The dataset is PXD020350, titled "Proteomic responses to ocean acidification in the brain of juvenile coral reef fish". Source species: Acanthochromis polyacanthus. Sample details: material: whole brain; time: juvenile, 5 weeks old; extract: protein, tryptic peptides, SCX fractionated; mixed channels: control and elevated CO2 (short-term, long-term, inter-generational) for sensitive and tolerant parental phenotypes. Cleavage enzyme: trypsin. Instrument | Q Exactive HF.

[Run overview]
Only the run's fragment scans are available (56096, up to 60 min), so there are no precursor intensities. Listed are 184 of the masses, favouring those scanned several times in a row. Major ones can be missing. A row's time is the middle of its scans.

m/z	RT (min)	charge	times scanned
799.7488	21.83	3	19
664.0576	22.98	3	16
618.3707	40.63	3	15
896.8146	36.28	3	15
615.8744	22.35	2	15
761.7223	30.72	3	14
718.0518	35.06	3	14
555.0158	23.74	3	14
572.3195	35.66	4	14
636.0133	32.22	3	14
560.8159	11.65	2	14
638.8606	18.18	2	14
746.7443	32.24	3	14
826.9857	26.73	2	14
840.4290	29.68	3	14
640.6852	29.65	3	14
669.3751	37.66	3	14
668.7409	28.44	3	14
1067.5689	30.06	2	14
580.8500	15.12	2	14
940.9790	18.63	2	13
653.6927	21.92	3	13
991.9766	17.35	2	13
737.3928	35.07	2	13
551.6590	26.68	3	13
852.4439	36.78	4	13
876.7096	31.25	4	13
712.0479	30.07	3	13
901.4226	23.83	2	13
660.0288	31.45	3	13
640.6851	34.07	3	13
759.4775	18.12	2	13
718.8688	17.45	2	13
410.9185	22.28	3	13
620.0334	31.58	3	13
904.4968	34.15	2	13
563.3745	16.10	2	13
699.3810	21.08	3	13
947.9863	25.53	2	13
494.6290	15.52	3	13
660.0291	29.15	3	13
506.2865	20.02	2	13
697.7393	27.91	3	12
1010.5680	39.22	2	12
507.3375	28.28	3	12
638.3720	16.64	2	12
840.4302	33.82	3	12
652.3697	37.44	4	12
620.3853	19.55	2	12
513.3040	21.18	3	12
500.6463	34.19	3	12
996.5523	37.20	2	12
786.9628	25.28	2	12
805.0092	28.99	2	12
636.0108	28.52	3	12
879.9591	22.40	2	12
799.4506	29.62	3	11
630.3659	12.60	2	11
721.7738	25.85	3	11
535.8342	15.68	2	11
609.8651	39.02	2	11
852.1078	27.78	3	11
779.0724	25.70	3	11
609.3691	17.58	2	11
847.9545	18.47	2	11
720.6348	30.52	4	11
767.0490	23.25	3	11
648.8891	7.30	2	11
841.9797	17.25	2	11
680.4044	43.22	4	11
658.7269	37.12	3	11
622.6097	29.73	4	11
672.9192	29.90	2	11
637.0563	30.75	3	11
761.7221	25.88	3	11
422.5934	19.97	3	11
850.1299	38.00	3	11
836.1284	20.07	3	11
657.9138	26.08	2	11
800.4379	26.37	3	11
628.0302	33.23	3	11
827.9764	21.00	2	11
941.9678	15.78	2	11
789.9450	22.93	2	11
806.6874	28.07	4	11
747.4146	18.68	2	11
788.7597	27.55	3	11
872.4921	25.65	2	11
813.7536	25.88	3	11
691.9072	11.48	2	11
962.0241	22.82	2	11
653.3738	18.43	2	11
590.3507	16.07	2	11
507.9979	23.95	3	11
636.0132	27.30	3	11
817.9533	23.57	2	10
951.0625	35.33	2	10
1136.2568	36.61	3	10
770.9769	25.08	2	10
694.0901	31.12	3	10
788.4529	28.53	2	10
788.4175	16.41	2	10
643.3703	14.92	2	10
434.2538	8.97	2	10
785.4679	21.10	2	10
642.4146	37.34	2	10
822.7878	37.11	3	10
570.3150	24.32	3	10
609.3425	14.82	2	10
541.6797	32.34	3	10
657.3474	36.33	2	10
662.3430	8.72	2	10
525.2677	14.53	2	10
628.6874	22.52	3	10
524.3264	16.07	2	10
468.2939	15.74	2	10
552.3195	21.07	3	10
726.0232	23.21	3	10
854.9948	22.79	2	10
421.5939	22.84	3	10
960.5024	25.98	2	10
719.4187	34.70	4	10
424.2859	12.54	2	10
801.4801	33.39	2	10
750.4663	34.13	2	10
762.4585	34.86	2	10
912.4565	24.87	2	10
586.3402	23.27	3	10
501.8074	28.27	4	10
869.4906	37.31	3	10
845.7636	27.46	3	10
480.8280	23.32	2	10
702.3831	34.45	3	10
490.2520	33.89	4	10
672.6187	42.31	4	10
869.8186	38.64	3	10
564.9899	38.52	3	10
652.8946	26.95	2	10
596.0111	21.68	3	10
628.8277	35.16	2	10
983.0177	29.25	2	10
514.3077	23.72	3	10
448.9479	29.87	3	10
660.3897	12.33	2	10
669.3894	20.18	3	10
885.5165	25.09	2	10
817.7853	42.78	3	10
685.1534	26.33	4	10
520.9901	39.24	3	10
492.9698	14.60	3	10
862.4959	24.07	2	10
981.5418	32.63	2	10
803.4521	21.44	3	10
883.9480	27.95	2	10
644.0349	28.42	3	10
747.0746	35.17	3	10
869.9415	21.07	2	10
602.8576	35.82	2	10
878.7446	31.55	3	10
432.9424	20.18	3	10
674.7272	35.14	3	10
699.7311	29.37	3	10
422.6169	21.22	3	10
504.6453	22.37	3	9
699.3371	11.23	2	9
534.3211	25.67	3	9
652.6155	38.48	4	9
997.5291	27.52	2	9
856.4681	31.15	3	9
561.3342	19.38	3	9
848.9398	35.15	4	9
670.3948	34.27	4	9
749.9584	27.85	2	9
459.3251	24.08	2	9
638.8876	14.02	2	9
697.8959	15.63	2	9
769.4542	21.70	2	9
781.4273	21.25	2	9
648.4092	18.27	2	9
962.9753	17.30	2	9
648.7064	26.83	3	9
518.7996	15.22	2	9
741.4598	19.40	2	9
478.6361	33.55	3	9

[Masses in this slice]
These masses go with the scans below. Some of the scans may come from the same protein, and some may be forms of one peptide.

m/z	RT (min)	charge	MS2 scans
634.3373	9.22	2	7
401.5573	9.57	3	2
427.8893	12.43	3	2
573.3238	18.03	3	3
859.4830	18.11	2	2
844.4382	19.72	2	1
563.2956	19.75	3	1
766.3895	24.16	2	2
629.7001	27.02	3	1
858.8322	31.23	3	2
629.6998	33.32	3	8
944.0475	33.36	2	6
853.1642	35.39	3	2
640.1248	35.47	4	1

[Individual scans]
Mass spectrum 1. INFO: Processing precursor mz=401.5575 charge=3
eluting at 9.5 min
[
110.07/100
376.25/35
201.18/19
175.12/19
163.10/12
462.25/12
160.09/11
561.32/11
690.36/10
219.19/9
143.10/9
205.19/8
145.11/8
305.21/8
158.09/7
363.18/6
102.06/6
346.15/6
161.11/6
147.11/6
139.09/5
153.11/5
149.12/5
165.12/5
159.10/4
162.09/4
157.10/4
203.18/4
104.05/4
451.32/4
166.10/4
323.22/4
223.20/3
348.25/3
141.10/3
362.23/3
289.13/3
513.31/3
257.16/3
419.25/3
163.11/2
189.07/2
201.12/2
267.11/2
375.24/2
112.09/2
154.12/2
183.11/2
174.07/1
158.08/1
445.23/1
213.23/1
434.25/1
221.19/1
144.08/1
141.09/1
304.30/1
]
Best hit: (+304.21)-AHEVVGMR (confident, 99%)
From: Glutamate receptor (A0A3Q1H3Y7)
Fragment assignments: 102.06 (imm(E)), 104.05 (imm(M)), 110.07 (imm(H)), 112.09 (imm(R-NH3)), 157.10 (internal VG), 158.09 (y1-NH3), 175.12 (y1), 189.07 (internal GM), 257.16 (b2^2), 267.11 (internal HE), 289.13 (y2-NH3), 346.15 (y3-NH3), 348.25 (a1), 363.18 (y3), 376.25 (b1), 445.23 (y4-NH3), 462.25 (y4), 513.31 (b2), 561.32 (y5), 690.36 (y6)

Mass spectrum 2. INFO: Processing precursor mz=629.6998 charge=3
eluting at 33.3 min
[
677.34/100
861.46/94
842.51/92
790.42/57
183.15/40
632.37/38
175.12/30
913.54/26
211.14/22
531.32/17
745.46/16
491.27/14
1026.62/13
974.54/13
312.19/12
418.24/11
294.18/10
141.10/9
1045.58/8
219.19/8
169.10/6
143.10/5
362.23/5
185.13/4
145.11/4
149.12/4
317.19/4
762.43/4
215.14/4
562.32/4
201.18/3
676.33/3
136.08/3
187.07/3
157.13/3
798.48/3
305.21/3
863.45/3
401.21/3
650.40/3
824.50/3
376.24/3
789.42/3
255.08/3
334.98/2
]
Best hit: (+304.21)-GEADLAIAPLTLTAAR (confident, 99%)
From: Glutamate receptor (A0A3Q1H3Y7)
Fragment assignments: 141.10 (internal AP-CO), 157.13 (internal LA-CO), 169.10 (internal AP), 175.12 (y1), 183.15 (internal PL-CO), 185.13 (internal LA), 187.07 (internal AD), 211.14 (internal PL), 215.14 (internal LT), 294.18 (internal PLT-H2O), 312.19 (internal PLT), 317.19 (y3), 362.23 (b1), 401.21 (y4-NH3), 418.24 (y4), 491.27 (b2), 531.32 (y5), 562.32 (b3), 632.37 (y6), 677.34 (b4), 745.46 (y7), 762.43 (a5), 790.42 (b5), 824.50 (y8-H2O), 842.51 (y8), 861.46 (b6), 913.54 (y9), 974.54 (b7), 1026.62 (y10), 1045.58 (b8)

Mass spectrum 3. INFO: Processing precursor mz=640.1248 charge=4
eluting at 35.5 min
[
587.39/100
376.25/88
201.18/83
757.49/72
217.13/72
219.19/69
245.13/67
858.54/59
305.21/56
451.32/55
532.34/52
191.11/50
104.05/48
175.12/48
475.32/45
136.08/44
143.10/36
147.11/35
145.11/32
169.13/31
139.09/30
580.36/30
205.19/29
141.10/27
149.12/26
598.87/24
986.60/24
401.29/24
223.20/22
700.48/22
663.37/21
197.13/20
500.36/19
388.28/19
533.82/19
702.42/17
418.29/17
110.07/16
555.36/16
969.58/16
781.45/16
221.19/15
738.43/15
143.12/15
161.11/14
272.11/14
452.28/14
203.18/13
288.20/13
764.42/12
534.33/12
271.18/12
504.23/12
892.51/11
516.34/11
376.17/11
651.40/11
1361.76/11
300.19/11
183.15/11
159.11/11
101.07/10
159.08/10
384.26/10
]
Best hit: (+304.21)-AVGMTK(+304.21)PFMQTGISVLLR (confident, 99%)
From: Glutamate receptor (A0A3Q1H3Y7)
Fragment assignments: 101.07 (imm(Q)), 104.05 (imm(M)), 175.12 (y1), 271.18 (y2-NH3), 288.20 (y2), 300.19 (internal ISV), 305.21 (intact tag), 376.17 (internal PFM), 376.25 (b1), 384.26 (y3-NH3), 401.29 (y3), 475.32 (b2), 500.36 (y4), 504.23 (internal PFMQ), 532.34 (b3), 587.39 (y5), 598.87 (b6^2), 663.37 (b4), 700.48 (y6), 757.49 (y7), 764.42 (b5), 858.54 (y8), 969.58 (y9-NH3), 986.60 (y9), 1361.76 (y12)

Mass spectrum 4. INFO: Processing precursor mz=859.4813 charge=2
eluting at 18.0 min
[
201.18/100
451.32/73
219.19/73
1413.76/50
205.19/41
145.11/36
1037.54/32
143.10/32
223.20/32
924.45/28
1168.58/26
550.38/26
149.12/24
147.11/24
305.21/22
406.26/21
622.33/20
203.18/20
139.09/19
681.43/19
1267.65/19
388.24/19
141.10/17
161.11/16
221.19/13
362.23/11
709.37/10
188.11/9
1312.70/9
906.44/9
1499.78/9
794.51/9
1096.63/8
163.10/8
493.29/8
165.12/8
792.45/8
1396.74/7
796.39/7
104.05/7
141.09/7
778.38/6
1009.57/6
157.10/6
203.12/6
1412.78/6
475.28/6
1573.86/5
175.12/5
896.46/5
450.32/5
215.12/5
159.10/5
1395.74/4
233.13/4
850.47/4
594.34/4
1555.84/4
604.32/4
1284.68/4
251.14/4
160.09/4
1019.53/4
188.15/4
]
Best hit: (+304.21)-TSESSQLMVK(+304.21) (confident, 99%)
From: Glutamate receptor (A0A3Q1H3Y7)
Fragment assignments: 104.05 (imm(M)), 305.21 (intact tag), 406.26 (b1), 451.32 (y1), 475.28 (b2-H2O), 493.29 (b2), 550.38 (y2), 594.34 (a3), 604.32 (b3-H2O), 622.33 (b3), 681.43 (y3), 709.37 (b4), 778.38 (b5-H2O), 794.51 (y4), 796.39 (b5), 850.47 (precursor-H2O^2), 896.46 (a6), 906.44 (b6-H2O), 924.45 (b6), 1019.53 (b7-H2O), 1037.54 (b7), 1096.63 (y7), 1168.58 (b8), 1267.65 (b9), 1312.70 (y9)

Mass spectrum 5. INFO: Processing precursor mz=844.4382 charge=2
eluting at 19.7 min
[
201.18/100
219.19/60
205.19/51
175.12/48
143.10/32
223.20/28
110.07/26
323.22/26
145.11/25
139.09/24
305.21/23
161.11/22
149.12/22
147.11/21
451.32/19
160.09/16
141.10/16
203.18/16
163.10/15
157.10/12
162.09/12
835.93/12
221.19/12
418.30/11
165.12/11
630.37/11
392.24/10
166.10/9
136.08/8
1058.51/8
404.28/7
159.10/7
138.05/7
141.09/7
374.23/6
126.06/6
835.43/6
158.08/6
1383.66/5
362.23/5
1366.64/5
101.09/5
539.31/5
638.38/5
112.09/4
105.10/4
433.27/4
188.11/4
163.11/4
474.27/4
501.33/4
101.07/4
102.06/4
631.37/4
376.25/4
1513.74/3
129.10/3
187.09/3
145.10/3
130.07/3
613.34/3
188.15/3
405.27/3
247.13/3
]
Best hit: (+304.21)-SFVSSMDEGIRR (probable, 90%)
From: Glutamate receptor (A0A3Q1H3Y7)
Fragment assignments: 102.06 (imm(E)), 112.09 (imm(R-NH3)), 175.12 (y1), 305.21 (intact tag), 392.24 (b1), 501.33 (y4), 539.31 (b2), 613.34 (y5-NH3), 630.37 (y5), 638.38 (b3), 835.43 (precursor-H2O^2), 835.93 (precursor-NH3^2), 1058.51 (b7), 1513.74 (b11)

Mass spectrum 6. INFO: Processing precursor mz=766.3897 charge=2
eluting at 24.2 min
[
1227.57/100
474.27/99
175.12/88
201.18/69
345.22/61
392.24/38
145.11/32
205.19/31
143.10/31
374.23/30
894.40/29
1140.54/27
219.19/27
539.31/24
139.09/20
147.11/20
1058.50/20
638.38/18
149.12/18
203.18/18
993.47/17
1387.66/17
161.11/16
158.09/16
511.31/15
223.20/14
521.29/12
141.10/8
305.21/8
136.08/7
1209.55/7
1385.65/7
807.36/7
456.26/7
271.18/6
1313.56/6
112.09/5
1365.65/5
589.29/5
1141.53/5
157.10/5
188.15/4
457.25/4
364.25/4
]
Compared with scan 5, this peptide measures about 156.10 Da lighter. Recurring here: that scan's b1, b2, b3, b7 and y1. Shifted by that mass: scan 5's y4 to 345.22 (y3 here), y5 to 474.27 (y4 here).
Best hit: (+304.21)-SFVSSMDEGIR (confident, 99%)
From: Glutamate receptor (A0A3Q1H3Y7)
Fragment assignments: 112.09 (imm(R-NH3)), 158.09 (y1-NH3), 175.12 (y1), 271.18 (y2-NH3), 305.21 (intact tag), 345.22 (y3), 364.25 (a1), 392.24 (b1), 456.26 (y4-H2O), 457.25 (y4-NH3), 474.27 (y4), 511.31 (a2), 539.31 (b2), 589.29 (y5), 638.38 (b3), 807.36 (y7), 894.40 (y8), 993.47 (y9), 1058.50 (b7), 1140.54 (y10)

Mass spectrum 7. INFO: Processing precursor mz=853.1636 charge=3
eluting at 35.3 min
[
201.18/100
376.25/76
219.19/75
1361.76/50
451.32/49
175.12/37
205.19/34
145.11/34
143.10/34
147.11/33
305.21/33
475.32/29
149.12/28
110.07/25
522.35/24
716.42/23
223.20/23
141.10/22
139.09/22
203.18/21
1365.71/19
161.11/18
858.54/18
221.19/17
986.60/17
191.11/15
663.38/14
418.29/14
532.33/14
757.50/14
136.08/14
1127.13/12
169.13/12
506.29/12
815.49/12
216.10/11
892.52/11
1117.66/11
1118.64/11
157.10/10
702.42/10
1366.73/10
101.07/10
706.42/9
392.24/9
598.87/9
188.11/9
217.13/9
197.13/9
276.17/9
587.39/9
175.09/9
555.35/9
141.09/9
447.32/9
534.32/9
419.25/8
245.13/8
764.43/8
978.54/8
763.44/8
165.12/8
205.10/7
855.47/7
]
Same neutral mass as scan 3, in a different charge state and at about the same time. Shared peaks include that scan's b5, b6^2, y1, y5, y7, y8, y9 and y12.
Best hit: (+304.21)-AVGMTK(+304.21)PFMQTGISVLLR (confident, 99%)
From: Glutamate receptor (A0A3Q1H3Y7)
Fragment assignments: 101.07 (imm(Q)), 175.12 (y1), 305.21 (intact tag), 376.25 (b1), 447.32 (a2), 475.32 (b2), 532.33 (b3), 587.39 (y5), 598.87 (b6^2), 663.38 (b4), 757.50 (y7), 764.43 (b5), 858.54 (y8), 986.60 (y9), 1117.66 (y10), 1127.13 (b16-NH3^2), 1361.76 (y12)
Looks chimeric with: (+304.21)-NSPLVSQLSLYDIAHTPGVAADLSHIETR [z=4] - 276.17 (y2), 506.29 (b2), 716.42 (b4), 815.49 (b5), 855.47 (y7), 1365.71 (y13)

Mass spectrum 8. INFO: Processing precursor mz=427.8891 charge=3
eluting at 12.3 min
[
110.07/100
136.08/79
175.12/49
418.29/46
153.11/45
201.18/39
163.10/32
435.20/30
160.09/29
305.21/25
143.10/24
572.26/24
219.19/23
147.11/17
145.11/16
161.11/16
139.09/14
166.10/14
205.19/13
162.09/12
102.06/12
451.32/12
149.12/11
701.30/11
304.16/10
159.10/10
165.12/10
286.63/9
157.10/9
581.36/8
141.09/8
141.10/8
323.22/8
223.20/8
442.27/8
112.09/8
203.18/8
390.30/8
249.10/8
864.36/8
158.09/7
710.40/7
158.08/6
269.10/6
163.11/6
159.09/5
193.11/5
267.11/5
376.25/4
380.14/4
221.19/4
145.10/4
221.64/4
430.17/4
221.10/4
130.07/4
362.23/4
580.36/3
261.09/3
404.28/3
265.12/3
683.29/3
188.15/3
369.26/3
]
Best hit: (+304.21)-IYEHMER (confident, 99%)
From: Glutamate receptor (A0A3Q1H3Y7)
Fragment assignments: 102.06 (imm(E)), 110.07 (imm(H)), 112.09 (imm(R-NH3)), 136.08 (imm(Y)), 158.09 (y1-NH3), 175.12 (y1), 249.10 (internal EH-H2O), 261.09 (internal ME), 267.11 (internal EH), 286.63 (y4^2), 304.16 (y2), 305.21 (intact tag), 390.30 (a1), 418.29 (b1), 430.17 (internal YEH), 435.20 (y3), 572.26 (y4), 581.36 (b2), 683.29 (y5-H2O), 701.30 (y5), 710.40 (b3), 864.36 (y6)

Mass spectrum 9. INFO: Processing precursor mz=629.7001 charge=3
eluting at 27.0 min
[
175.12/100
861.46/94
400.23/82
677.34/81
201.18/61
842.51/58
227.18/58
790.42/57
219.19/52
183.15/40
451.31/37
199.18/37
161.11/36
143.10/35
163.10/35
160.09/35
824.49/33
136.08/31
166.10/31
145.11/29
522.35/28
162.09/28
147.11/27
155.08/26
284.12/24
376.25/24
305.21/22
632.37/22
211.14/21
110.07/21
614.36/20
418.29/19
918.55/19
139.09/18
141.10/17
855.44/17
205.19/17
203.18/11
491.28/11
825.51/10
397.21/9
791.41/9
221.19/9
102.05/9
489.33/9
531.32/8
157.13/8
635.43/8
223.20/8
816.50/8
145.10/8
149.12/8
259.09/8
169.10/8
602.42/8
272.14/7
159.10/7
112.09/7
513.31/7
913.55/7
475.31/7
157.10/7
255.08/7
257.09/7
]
Same precursor as scan 2, but 6 min earlier. The peaks in common include that scan's b4, b5, b6, y1, y5, y6, y8 and y9.
Best hit: (+304.21)-GEADLAIAPLTLTAAR (confident, 99%)
From: Glutamate receptor (A0A3Q1H3Y7)
Fragment assignments: 102.05 (imm(E)), 112.09 (imm(R-NH3)), 175.12 (y1), 400.23 (y4-H2O), 491.28 (b2), 513.31 (y5-H2O), 531.32 (y5), 614.36 (y6-H2O), 632.37 (y6), 677.34 (b4), 790.42 (b5), 824.49 (y8-H2O), 842.51 (y8), 861.46 (b6), 913.55 (y9)

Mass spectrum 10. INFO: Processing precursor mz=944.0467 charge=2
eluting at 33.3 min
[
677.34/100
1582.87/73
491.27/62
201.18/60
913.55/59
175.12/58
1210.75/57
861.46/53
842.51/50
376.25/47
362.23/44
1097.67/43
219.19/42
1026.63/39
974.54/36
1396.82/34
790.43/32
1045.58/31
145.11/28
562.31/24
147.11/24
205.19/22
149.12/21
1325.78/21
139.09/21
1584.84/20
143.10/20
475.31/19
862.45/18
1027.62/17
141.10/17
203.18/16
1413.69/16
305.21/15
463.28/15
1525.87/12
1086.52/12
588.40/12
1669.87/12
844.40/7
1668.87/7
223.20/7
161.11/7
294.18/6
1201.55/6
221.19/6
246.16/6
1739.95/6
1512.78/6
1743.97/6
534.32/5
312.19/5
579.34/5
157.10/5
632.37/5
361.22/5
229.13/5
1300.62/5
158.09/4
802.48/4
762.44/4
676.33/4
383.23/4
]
The same neutral mass as scan 9, in a different charge state, but 6 min later. Recurring here: scan 9's b2, b4, b5, b6, y1, y6, y8 and y9.
Best hit: (+304.21)-GEADLAIAPLTLTAAR (confident, 99%)
From: Glutamate receptor (A0A3Q1H3Y7)
Fragment assignments: 158.09 (y1-NH3), 175.12 (y1), 229.13 (y2-NH3), 246.16 (y2), 294.18 (internal PLT-H2O), 305.21 (intact tag), 312.19 (internal PLT), 362.23 (b1), 383.23 (internal APLT), 463.28 (a2), 491.27 (b2), 534.32 (a3), 562.31 (b3), 632.37 (y6), 677.34 (b4), 790.43 (b5), 842.51 (y8), 861.46 (b6), 913.55 (y9), 974.54 (b7), 1026.63 (y10), 1045.58 (b8), 1097.67 (y11), 1210.75 (y12), 1325.78 (y13), 1396.82 (y14), 1525.87 (y15)

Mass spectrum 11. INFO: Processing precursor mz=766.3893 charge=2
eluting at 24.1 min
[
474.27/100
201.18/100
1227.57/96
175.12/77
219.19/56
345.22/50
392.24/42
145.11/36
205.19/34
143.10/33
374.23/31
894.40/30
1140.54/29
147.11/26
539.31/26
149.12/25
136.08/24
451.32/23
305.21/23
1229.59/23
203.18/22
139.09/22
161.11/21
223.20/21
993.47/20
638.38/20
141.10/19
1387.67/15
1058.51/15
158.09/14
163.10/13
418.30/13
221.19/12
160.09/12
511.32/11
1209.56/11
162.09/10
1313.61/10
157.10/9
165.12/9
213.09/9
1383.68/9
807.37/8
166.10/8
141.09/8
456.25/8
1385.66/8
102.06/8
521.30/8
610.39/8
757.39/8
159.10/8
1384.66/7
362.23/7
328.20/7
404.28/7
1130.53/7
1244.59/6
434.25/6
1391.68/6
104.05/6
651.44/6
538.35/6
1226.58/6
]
The same precursor as scan 6 and at about the same time. The peaks in common include scan 6's b7, y1, y3, y4, y7, y8, y9 and y10.
Best hit: (+304.21)-SFVSSMDEGIR (confident, 99%)
From: Glutamate receptor (A0A3Q1H3Y7)
Fragment assignments: 102.06 (imm(E)), 104.05 (imm(M)), 158.09 (y1-NH3), 175.12 (y1), 328.20 (y3-NH3), 345.22 (y3), 392.24 (b1), 456.25 (y4-H2O), 474.27 (y4), 511.32 (a2), 521.30 (b2-H2O), 539.31 (b2), 610.39 (a3), 638.38 (b3), 757.39 (precursor-H2O^2), 807.37 (y7), 894.40 (y8), 993.47 (y9), 1058.51 (b7), 1140.54 (y10)

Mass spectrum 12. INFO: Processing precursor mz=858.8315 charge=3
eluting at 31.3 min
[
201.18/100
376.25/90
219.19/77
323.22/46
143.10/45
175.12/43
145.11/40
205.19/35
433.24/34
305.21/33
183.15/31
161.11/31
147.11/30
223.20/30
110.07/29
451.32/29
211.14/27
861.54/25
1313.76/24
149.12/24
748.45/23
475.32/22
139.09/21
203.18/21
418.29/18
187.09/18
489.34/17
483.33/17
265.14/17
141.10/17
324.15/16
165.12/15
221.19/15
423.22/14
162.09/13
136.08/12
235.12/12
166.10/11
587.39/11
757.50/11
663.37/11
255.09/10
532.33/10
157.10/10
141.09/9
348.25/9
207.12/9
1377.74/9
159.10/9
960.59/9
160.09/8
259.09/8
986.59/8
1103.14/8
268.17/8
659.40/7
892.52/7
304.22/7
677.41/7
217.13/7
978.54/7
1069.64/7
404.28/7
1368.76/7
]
Best hit: (+304.21)-AVGMTK(+304.21)PFM(+15.99)QTGISVLLR as its M+1 isotope (confident, 99%)
From: Glutamate receptor (A0A3Q1H3Y7)
Fragment assignments: 175.12 (y1), 305.21 (intact tag), 348.25 (a1), 376.25 (b1), 475.32 (b2), 483.33 (y4-NH3), 532.33 (b3), 587.39 (y5), 663.37 (b4), 757.50 (y7), 986.59 (y9), 1377.74 (y12)

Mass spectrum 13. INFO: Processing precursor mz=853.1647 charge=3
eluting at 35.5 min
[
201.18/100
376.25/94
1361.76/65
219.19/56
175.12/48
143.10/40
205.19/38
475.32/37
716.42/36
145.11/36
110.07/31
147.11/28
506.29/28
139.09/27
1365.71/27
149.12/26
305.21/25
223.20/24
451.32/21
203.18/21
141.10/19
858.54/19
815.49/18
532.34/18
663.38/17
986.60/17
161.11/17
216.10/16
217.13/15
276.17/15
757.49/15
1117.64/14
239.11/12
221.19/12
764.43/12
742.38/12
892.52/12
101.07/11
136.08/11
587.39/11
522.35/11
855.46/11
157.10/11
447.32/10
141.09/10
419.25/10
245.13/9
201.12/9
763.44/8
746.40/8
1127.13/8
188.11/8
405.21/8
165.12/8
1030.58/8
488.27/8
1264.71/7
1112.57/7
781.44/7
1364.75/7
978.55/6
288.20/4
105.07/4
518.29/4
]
Same neutral mass as scan 3, in a different charge state and at about the same time. Shared peaks include scan 3's b5, y1, y2, y5, y7, y8, y9 and y12.
Best hit: (+304.21)-AVGMTK(+304.21)PFMQTGISVLLR (confident, 99%)
From: Glutamate receptor (A0A3Q1H3Y7)
Fragment assignments: 101.07 (imm(Q)), 175.12 (y1), 288.20 (y2), 305.21 (intact tag), 376.25 (b1), 447.32 (a2), 475.32 (b2), 532.34 (b3), 587.39 (y5), 663.38 (b4), 757.49 (y7), 764.43 (b5), 858.54 (y8), 986.60 (y9), 1117.64 (y10), 1127.13 (b16-NH3^2), 1264.71 (y11), 1361.76 (y12)
Looks chimeric with: (+304.21)-NSPLVSQLSLYDIAHTPGVAADLSHIETR [z=4] - 276.17 (y2), 405.21 (y3), 506.29 (b2), 518.29 (y4), 716.42 (b4), 742.38 (y6), 815.49 (b5), 855.46 (y7), 1030.58 (b7), 1112.57 (y10), 1365.71 (y13)

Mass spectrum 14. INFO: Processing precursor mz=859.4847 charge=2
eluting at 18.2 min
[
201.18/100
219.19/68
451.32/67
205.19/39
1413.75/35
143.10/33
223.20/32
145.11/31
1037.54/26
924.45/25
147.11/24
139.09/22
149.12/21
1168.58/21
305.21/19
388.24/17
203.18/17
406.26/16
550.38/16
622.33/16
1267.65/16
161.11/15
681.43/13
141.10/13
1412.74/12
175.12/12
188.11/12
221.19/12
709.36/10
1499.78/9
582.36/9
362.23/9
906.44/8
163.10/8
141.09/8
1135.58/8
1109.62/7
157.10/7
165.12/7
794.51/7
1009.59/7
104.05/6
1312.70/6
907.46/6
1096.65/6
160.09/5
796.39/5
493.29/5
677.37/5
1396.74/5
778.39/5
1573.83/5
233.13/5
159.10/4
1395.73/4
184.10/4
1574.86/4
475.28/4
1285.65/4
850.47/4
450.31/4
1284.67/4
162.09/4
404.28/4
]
Same precursor as scan 4 and at about the same time. The peaks in common include that scan's b8, b9, y1, y2, y3, y4, y7 and y9.
Best hit: (+304.21)-TSESSQLMVK(+304.21) (confident, 99%)
From: Glutamate receptor (A0A3Q1H3Y7)
Fragment assignments: 104.05 (imm(M)), 305.21 (intact tag), 406.26 (b1), 451.32 (y1), 475.28 (b2-H2O), 493.29 (b2), 550.38 (y2), 622.33 (b3), 681.43 (y3), 709.36 (b4), 778.39 (b5-H2O), 794.51 (y4), 796.39 (b5), 850.47 (precursor-H2O^2), 906.44 (b6-H2O), 924.45 (b6), 1009.59 (y6), 1037.54 (b7), 1096.65 (y7), 1168.58 (b8), 1267.65 (b9), 1312.70 (y9)

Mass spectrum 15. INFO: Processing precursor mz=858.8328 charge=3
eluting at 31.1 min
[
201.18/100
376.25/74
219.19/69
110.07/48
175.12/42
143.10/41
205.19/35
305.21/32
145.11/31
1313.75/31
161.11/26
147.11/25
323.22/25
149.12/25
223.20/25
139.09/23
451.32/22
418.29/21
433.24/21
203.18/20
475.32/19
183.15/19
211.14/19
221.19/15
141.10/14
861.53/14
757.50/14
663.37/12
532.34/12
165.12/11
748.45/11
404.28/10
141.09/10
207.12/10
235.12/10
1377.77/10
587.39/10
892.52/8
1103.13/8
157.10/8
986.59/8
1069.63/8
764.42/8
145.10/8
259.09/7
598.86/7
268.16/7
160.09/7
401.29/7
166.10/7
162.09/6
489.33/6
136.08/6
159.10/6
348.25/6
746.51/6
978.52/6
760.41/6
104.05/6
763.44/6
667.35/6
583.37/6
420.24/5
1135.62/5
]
Best hit: (+304.21)-AVGMTK(+304.21)PFM(+15.99)QTGISVLLR as its M+1 isotope (confident, 99%)
From: Glutamate receptor (A0A3Q1H3Y7)
Fragment assignments: 104.05 (imm(M)), 175.12 (y1), 305.21 (intact tag), 348.25 (a1), 376.25 (b1), 401.29 (y3), 475.32 (b2), 532.34 (b3), 587.39 (y5), 598.86 (b6^2), 663.37 (b4), 757.50 (y7), 764.42 (b5), 986.59 (y9), 1069.63 (y10-CH4SO), 1313.75 (y12-CH4SO)

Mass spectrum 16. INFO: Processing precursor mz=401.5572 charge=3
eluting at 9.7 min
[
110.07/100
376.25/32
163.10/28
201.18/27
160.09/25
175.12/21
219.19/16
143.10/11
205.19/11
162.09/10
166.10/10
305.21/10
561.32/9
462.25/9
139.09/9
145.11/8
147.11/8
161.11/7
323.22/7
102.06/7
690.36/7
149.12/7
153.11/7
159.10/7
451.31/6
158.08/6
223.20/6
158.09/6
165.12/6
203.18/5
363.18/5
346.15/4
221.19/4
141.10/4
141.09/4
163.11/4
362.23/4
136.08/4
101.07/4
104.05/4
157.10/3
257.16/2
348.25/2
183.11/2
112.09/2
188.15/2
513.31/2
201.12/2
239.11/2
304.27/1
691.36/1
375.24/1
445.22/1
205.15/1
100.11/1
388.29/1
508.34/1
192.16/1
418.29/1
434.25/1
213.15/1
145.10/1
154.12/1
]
The same precursor as scan 1 and at about the same time. Recurring here: that scan's b1, b2, b2^2, y1, y3, y4, y5 and y6.
Best hit: (+304.21)-AHEVVGMR (confident, 99%)
From: Glutamate receptor (A0A3Q1H3Y7)
Fragment assignments: 102.06 (imm(E)), 104.05 (imm(M)), 110.07 (imm(H)), 112.09 (imm(R-NH3)), 157.10 (internal VG), 158.09 (y1-NH3), 175.12 (y1), 257.16 (b2^2), 346.15 (y3-NH3), 348.25 (a1), 363.18 (y3), 376.25 (b1), 445.22 (y4-NH3), 462.25 (y4), 513.31 (b2), 561.32 (y5), 690.36 (y6)

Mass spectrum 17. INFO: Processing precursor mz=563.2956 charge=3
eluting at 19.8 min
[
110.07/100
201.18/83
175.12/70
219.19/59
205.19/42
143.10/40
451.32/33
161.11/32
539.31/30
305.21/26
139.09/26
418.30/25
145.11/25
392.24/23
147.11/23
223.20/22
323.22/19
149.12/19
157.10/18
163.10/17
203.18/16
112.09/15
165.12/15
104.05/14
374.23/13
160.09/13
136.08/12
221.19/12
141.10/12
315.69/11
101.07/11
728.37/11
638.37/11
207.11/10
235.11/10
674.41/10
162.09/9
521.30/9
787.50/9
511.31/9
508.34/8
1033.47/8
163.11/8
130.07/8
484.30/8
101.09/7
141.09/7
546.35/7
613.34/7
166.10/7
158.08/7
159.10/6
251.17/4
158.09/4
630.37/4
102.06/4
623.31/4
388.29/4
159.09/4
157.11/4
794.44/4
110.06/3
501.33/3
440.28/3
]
Same neutral mass as scan 5, in a different charge state and at about the same time. The peaks in common include that scan's b1, b2, b3, y1, y4 and y5.
Best hit: (+304.21)-SFVSSMDEGIRR (confident, 99%)
From: Glutamate receptor (A0A3Q1H3Y7)
Fragment assignments: 102.06 (imm(E)), 104.05 (imm(M)), 112.09 (imm(R-NH3)), 157.11 (y1-H2O), 158.09 (y1-NH3), 175.12 (y1), 251.17 (y4^2), 315.69 (y5^2), 392.24 (b1), 484.30 (y4-NH3), 501.33 (y4), 511.31 (a2), 521.30 (b2-H2O), 539.31 (b2), 613.34 (y5-NH3), 630.37 (y5), 638.37 (b3), 728.37 (y6-NH3), 794.44 (b5-H2O), 1033.47 (y9-NH3)

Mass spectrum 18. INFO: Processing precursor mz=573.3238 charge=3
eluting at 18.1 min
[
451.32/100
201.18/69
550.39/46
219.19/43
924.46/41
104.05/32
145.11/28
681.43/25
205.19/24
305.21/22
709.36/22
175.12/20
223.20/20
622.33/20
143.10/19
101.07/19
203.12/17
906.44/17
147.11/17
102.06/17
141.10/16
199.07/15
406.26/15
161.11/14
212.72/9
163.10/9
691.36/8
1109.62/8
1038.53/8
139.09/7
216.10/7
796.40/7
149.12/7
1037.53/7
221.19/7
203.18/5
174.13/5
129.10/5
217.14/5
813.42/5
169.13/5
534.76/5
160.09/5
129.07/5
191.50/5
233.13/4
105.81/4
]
The same neutral mass as scan 4, in a different charge state and at about the same time. Recurring here: scan 4's b3, b4, b5, b6, b7, y1, y2 and y3.
Best hit: (+304.21)-TSESSQLMVK(+304.21) (confident, 99%)
From: Glutamate receptor (A0A3Q1H3Y7)
Fragment assignments: 101.07 (imm(Q)), 102.06 (imm(E)), 104.05 (imm(M)), 216.10 (internal SQ), 305.21 (intact tag), 406.26 (b1), 451.32 (y1), 550.39 (y2), 622.33 (b3), 681.43 (y3), 691.36 (b4-H2O), 709.36 (b4), 796.40 (b5), 906.44 (b6-H2O), 924.46 (b6), 1037.53 (b7), 1038.53 (b7 M+1)

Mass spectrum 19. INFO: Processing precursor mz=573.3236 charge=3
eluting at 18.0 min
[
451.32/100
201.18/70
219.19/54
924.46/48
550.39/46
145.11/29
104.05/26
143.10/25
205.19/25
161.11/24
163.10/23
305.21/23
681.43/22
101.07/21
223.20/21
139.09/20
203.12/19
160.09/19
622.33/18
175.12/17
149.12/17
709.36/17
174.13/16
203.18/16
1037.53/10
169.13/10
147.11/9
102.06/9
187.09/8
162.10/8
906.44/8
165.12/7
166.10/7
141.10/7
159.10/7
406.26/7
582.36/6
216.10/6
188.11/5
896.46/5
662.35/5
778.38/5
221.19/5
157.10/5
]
Same precursor as scan 18 and at about the same time. The peaks in common include that scan's b1, b3, b4, b6, b7, y1, y2 and y3.
Best hit: (+304.21)-TSESSQLMVK(+304.21) (confident, 99%)
From: Glutamate receptor (A0A3Q1H3Y7)
Fragment assignments: 101.07 (imm(Q)), 102.06 (imm(E)), 104.05 (imm(M)), 305.21 (intact tag), 406.26 (b1), 451.32 (y1), 550.39 (y2), 622.33 (b3), 681.43 (y3), 709.36 (b4), 778.38 (b5-H2O), 896.46 (a6), 906.44 (b6-H2O), 924.46 (b6), 1037.53 (b7)

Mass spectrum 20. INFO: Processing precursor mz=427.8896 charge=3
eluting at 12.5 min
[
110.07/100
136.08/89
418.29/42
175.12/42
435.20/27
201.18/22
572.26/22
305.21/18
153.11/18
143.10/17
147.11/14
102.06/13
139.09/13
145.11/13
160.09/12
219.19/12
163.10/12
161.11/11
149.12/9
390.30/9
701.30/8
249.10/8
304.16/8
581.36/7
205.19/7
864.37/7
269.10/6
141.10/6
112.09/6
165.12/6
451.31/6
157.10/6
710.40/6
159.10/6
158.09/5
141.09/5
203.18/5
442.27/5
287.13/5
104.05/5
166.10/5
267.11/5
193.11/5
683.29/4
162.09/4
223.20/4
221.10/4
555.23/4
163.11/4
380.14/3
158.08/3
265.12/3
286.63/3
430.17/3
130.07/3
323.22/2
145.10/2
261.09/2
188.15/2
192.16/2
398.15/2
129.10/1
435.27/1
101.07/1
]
The same precursor as scan 8 and at about the same time. Shared peaks include scan 8's b3, y1, y2, y3, y4, y4^2, y5 and y6.
Best hit: (+304.21)-IYEHMER (confident, 99%)
From: Glutamate receptor (A0A3Q1H3Y7)
Fragment assignments: 102.06 (imm(E)), 104.05 (imm(M)), 110.07 (imm(H)), 112.09 (imm(R-NH3)), 136.08 (imm(Y)), 158.09 (y1-NH3), 175.12 (y1), 249.10 (internal EH-H2O), 261.09 (internal ME), 267.11 (internal EH), 269.10 (internal HM), 286.63 (y4^2), 287.13 (y2-NH3), 304.16 (y2), 305.21 (intact tag), 380.14 (internal EHM-H2O), 390.30 (a1), 398.15 (internal EHM), 418.29 (b1), 430.17 (internal YEH), 435.20 (y3), 555.23 (y4-NH3), 572.26 (y4), 581.36 (b2), 683.29 (y5-H2O), 701.30 (y5), 710.40 (b3), 864.37 (y6)

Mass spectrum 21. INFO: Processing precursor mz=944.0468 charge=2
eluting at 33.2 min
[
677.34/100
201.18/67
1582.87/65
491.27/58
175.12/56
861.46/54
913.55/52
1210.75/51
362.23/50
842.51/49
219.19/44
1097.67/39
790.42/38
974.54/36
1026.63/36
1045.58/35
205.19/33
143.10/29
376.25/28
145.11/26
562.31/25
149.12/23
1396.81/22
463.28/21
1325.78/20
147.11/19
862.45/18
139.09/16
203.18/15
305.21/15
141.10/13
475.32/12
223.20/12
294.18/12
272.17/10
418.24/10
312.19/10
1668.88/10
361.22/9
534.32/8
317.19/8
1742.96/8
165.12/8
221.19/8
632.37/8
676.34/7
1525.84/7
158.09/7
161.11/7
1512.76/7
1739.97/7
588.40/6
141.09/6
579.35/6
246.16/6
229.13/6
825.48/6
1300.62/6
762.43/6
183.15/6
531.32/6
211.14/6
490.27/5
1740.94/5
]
Same precursor as scan 10 and at about the same time. The peaks in common include that scan's y8, y9, y10, y11, y12, y13, y14 and y15.
Best hit: (+304.21)-GEADLAIAPLTLTAAR (confident, 99%)
From: Glutamate receptor (A0A3Q1H3Y7)
Fragment assignments: 158.09 (y1-NH3), 175.12 (y1), 183.15 (internal PL-CO), 211.14 (internal PL), 229.13 (y2-NH3), 246.16 (y2), 294.18 (internal PLT-H2O), 312.19 (internal PLT), 317.19 (y3), 362.23 (b1), 418.24 (y4), 463.28 (a2), 491.27 (b2), 531.32 (y5), 534.32 (a3), 562.31 (b3), 632.37 (y6), 677.34 (b4), 762.43 (a5), 790.42 (b5), 825.48 (y8-NH3), 842.51 (y8), 861.46 (b6), 913.55 (y9), 974.54 (b7), 1026.63 (y10), 1045.58 (b8), 1097.67 (y11), 1210.75 (y12), 1325.78 (y13), 1396.81 (y14), 1525.84 (y15)

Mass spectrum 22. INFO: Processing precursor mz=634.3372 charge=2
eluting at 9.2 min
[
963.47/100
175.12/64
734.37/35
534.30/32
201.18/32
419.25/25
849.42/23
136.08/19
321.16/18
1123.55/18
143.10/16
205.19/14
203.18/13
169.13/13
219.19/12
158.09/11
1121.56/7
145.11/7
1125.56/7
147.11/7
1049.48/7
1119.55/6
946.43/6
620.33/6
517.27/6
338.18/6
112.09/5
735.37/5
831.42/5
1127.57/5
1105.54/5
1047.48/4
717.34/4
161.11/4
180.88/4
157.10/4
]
Best hit: (+304.21)-NSNNPVYR (confident, 99%)
From: Glutamate receptor (A0A3Q1H3Y7)
Fragment assignments: 112.09 (imm(R-NH3)), 136.08 (imm(Y)), 158.09 (y1-NH3), 175.12 (y1), 321.16 (y2-NH3), 338.18 (y2), 419.25 (b1), 517.27 (y4-NH3), 534.30 (y4), 620.33 (b3), 717.34 (b4-NH3), 734.37 (b4), 831.42 (b5), 849.42 (y7)

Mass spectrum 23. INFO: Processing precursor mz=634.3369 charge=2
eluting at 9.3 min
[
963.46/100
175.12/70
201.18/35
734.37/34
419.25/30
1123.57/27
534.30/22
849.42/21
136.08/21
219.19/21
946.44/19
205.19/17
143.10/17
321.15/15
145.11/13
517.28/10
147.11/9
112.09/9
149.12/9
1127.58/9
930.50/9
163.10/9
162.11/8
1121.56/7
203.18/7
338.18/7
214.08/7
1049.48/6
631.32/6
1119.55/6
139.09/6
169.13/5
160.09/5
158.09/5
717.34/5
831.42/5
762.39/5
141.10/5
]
Same precursor as scan 22 and at about the same time. Shared peaks include that scan's b1, b4, b5, y1, y2, y4 and y7.
Best hit: (+304.21)-NSNNPVYR (confident, 99%)
From: Glutamate receptor (A0A3Q1H3Y7)
Fragment assignments: 112.09 (imm(R-NH3)), 136.08 (imm(Y)), 158.09 (y1-NH3), 175.12 (y1), 321.15 (y2-NH3), 338.18 (y2), 419.25 (b1), 517.28 (y4-NH3), 534.30 (y4), 631.32 (y5-NH3), 717.34 (b4-NH3), 734.37 (b4), 762.39 (y6), 831.42 (b5), 849.42 (y7), 930.50 (b6)

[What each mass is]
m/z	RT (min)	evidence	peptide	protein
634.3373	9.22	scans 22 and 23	(+304.21)-NSNNPVYR	Glutamate receptor (A0A3Q1H3Y7)
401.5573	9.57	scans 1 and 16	(+304.21)-AHEVVGMR	Glutamate receptor (A0A3Q1H3Y7)
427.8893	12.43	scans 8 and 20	(+304.21)-IYEHMER	Glutamate receptor (A0A3Q1H3Y7)
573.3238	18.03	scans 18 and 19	(+304.21)-TSESSQLMVK(+304.21)	Glutamate receptor (A0A3Q1H3Y7)
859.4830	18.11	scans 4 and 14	(+304.21)-TSESSQLMVK(+304.21)	Glutamate receptor (A0A3Q1H3Y7)
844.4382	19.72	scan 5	(+304.21)-SFVSSMDEGIRR	Glutamate receptor (A0A3Q1H3Y7)
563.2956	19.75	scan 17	(+304.21)-SFVSSMDEGIRR	Glutamate receptor (A0A3Q1H3Y7)
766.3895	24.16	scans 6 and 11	(+304.21)-SFVSSMDEGIR	Glutamate receptor (A0A3Q1H3Y7)
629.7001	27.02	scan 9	(+304.21)-GEADLAIAPLTLTAAR	Glutamate receptor (A0A3Q1H3Y7)
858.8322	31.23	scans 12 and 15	(+304.21)-AVGMTK(+304.21)PFM(+15.99)QTGISVLLR as its M+1 isotope	Glutamate receptor (A0A3Q1H3Y7)
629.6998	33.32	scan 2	(+304.21)-GEADLAIAPLTLTAAR	Glutamate receptor (A0A3Q1H3Y7)
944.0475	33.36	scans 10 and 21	(+304.21)-GEADLAIAPLTLTAAR	Glutamate receptor (A0A3Q1H3Y7)
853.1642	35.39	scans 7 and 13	(+304.21)-AVGMTK(+304.21)PFMQTGISVLLR	Glutamate receptor (A0A3Q1H3Y7)
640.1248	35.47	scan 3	(+304.21)-AVGMTK(+304.21)PFMQTGISVLLR	Glutamate receptor (A0A3Q1H3Y7)

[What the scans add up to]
- Scans 1, 2, 3, 4, 5, 6, 7, 8, 9, 10, 11, 12, 13, 14, 15, 16, 17, 18, 19, 20, 21, 22 and 23: 8 peptides of Glutamate receptor (A0A3Q1H3Y7). These scans cover residues 92-107, 110-127, 237-246, 273-280, 282-288, 291-302 and 330-337 of its 461 residues.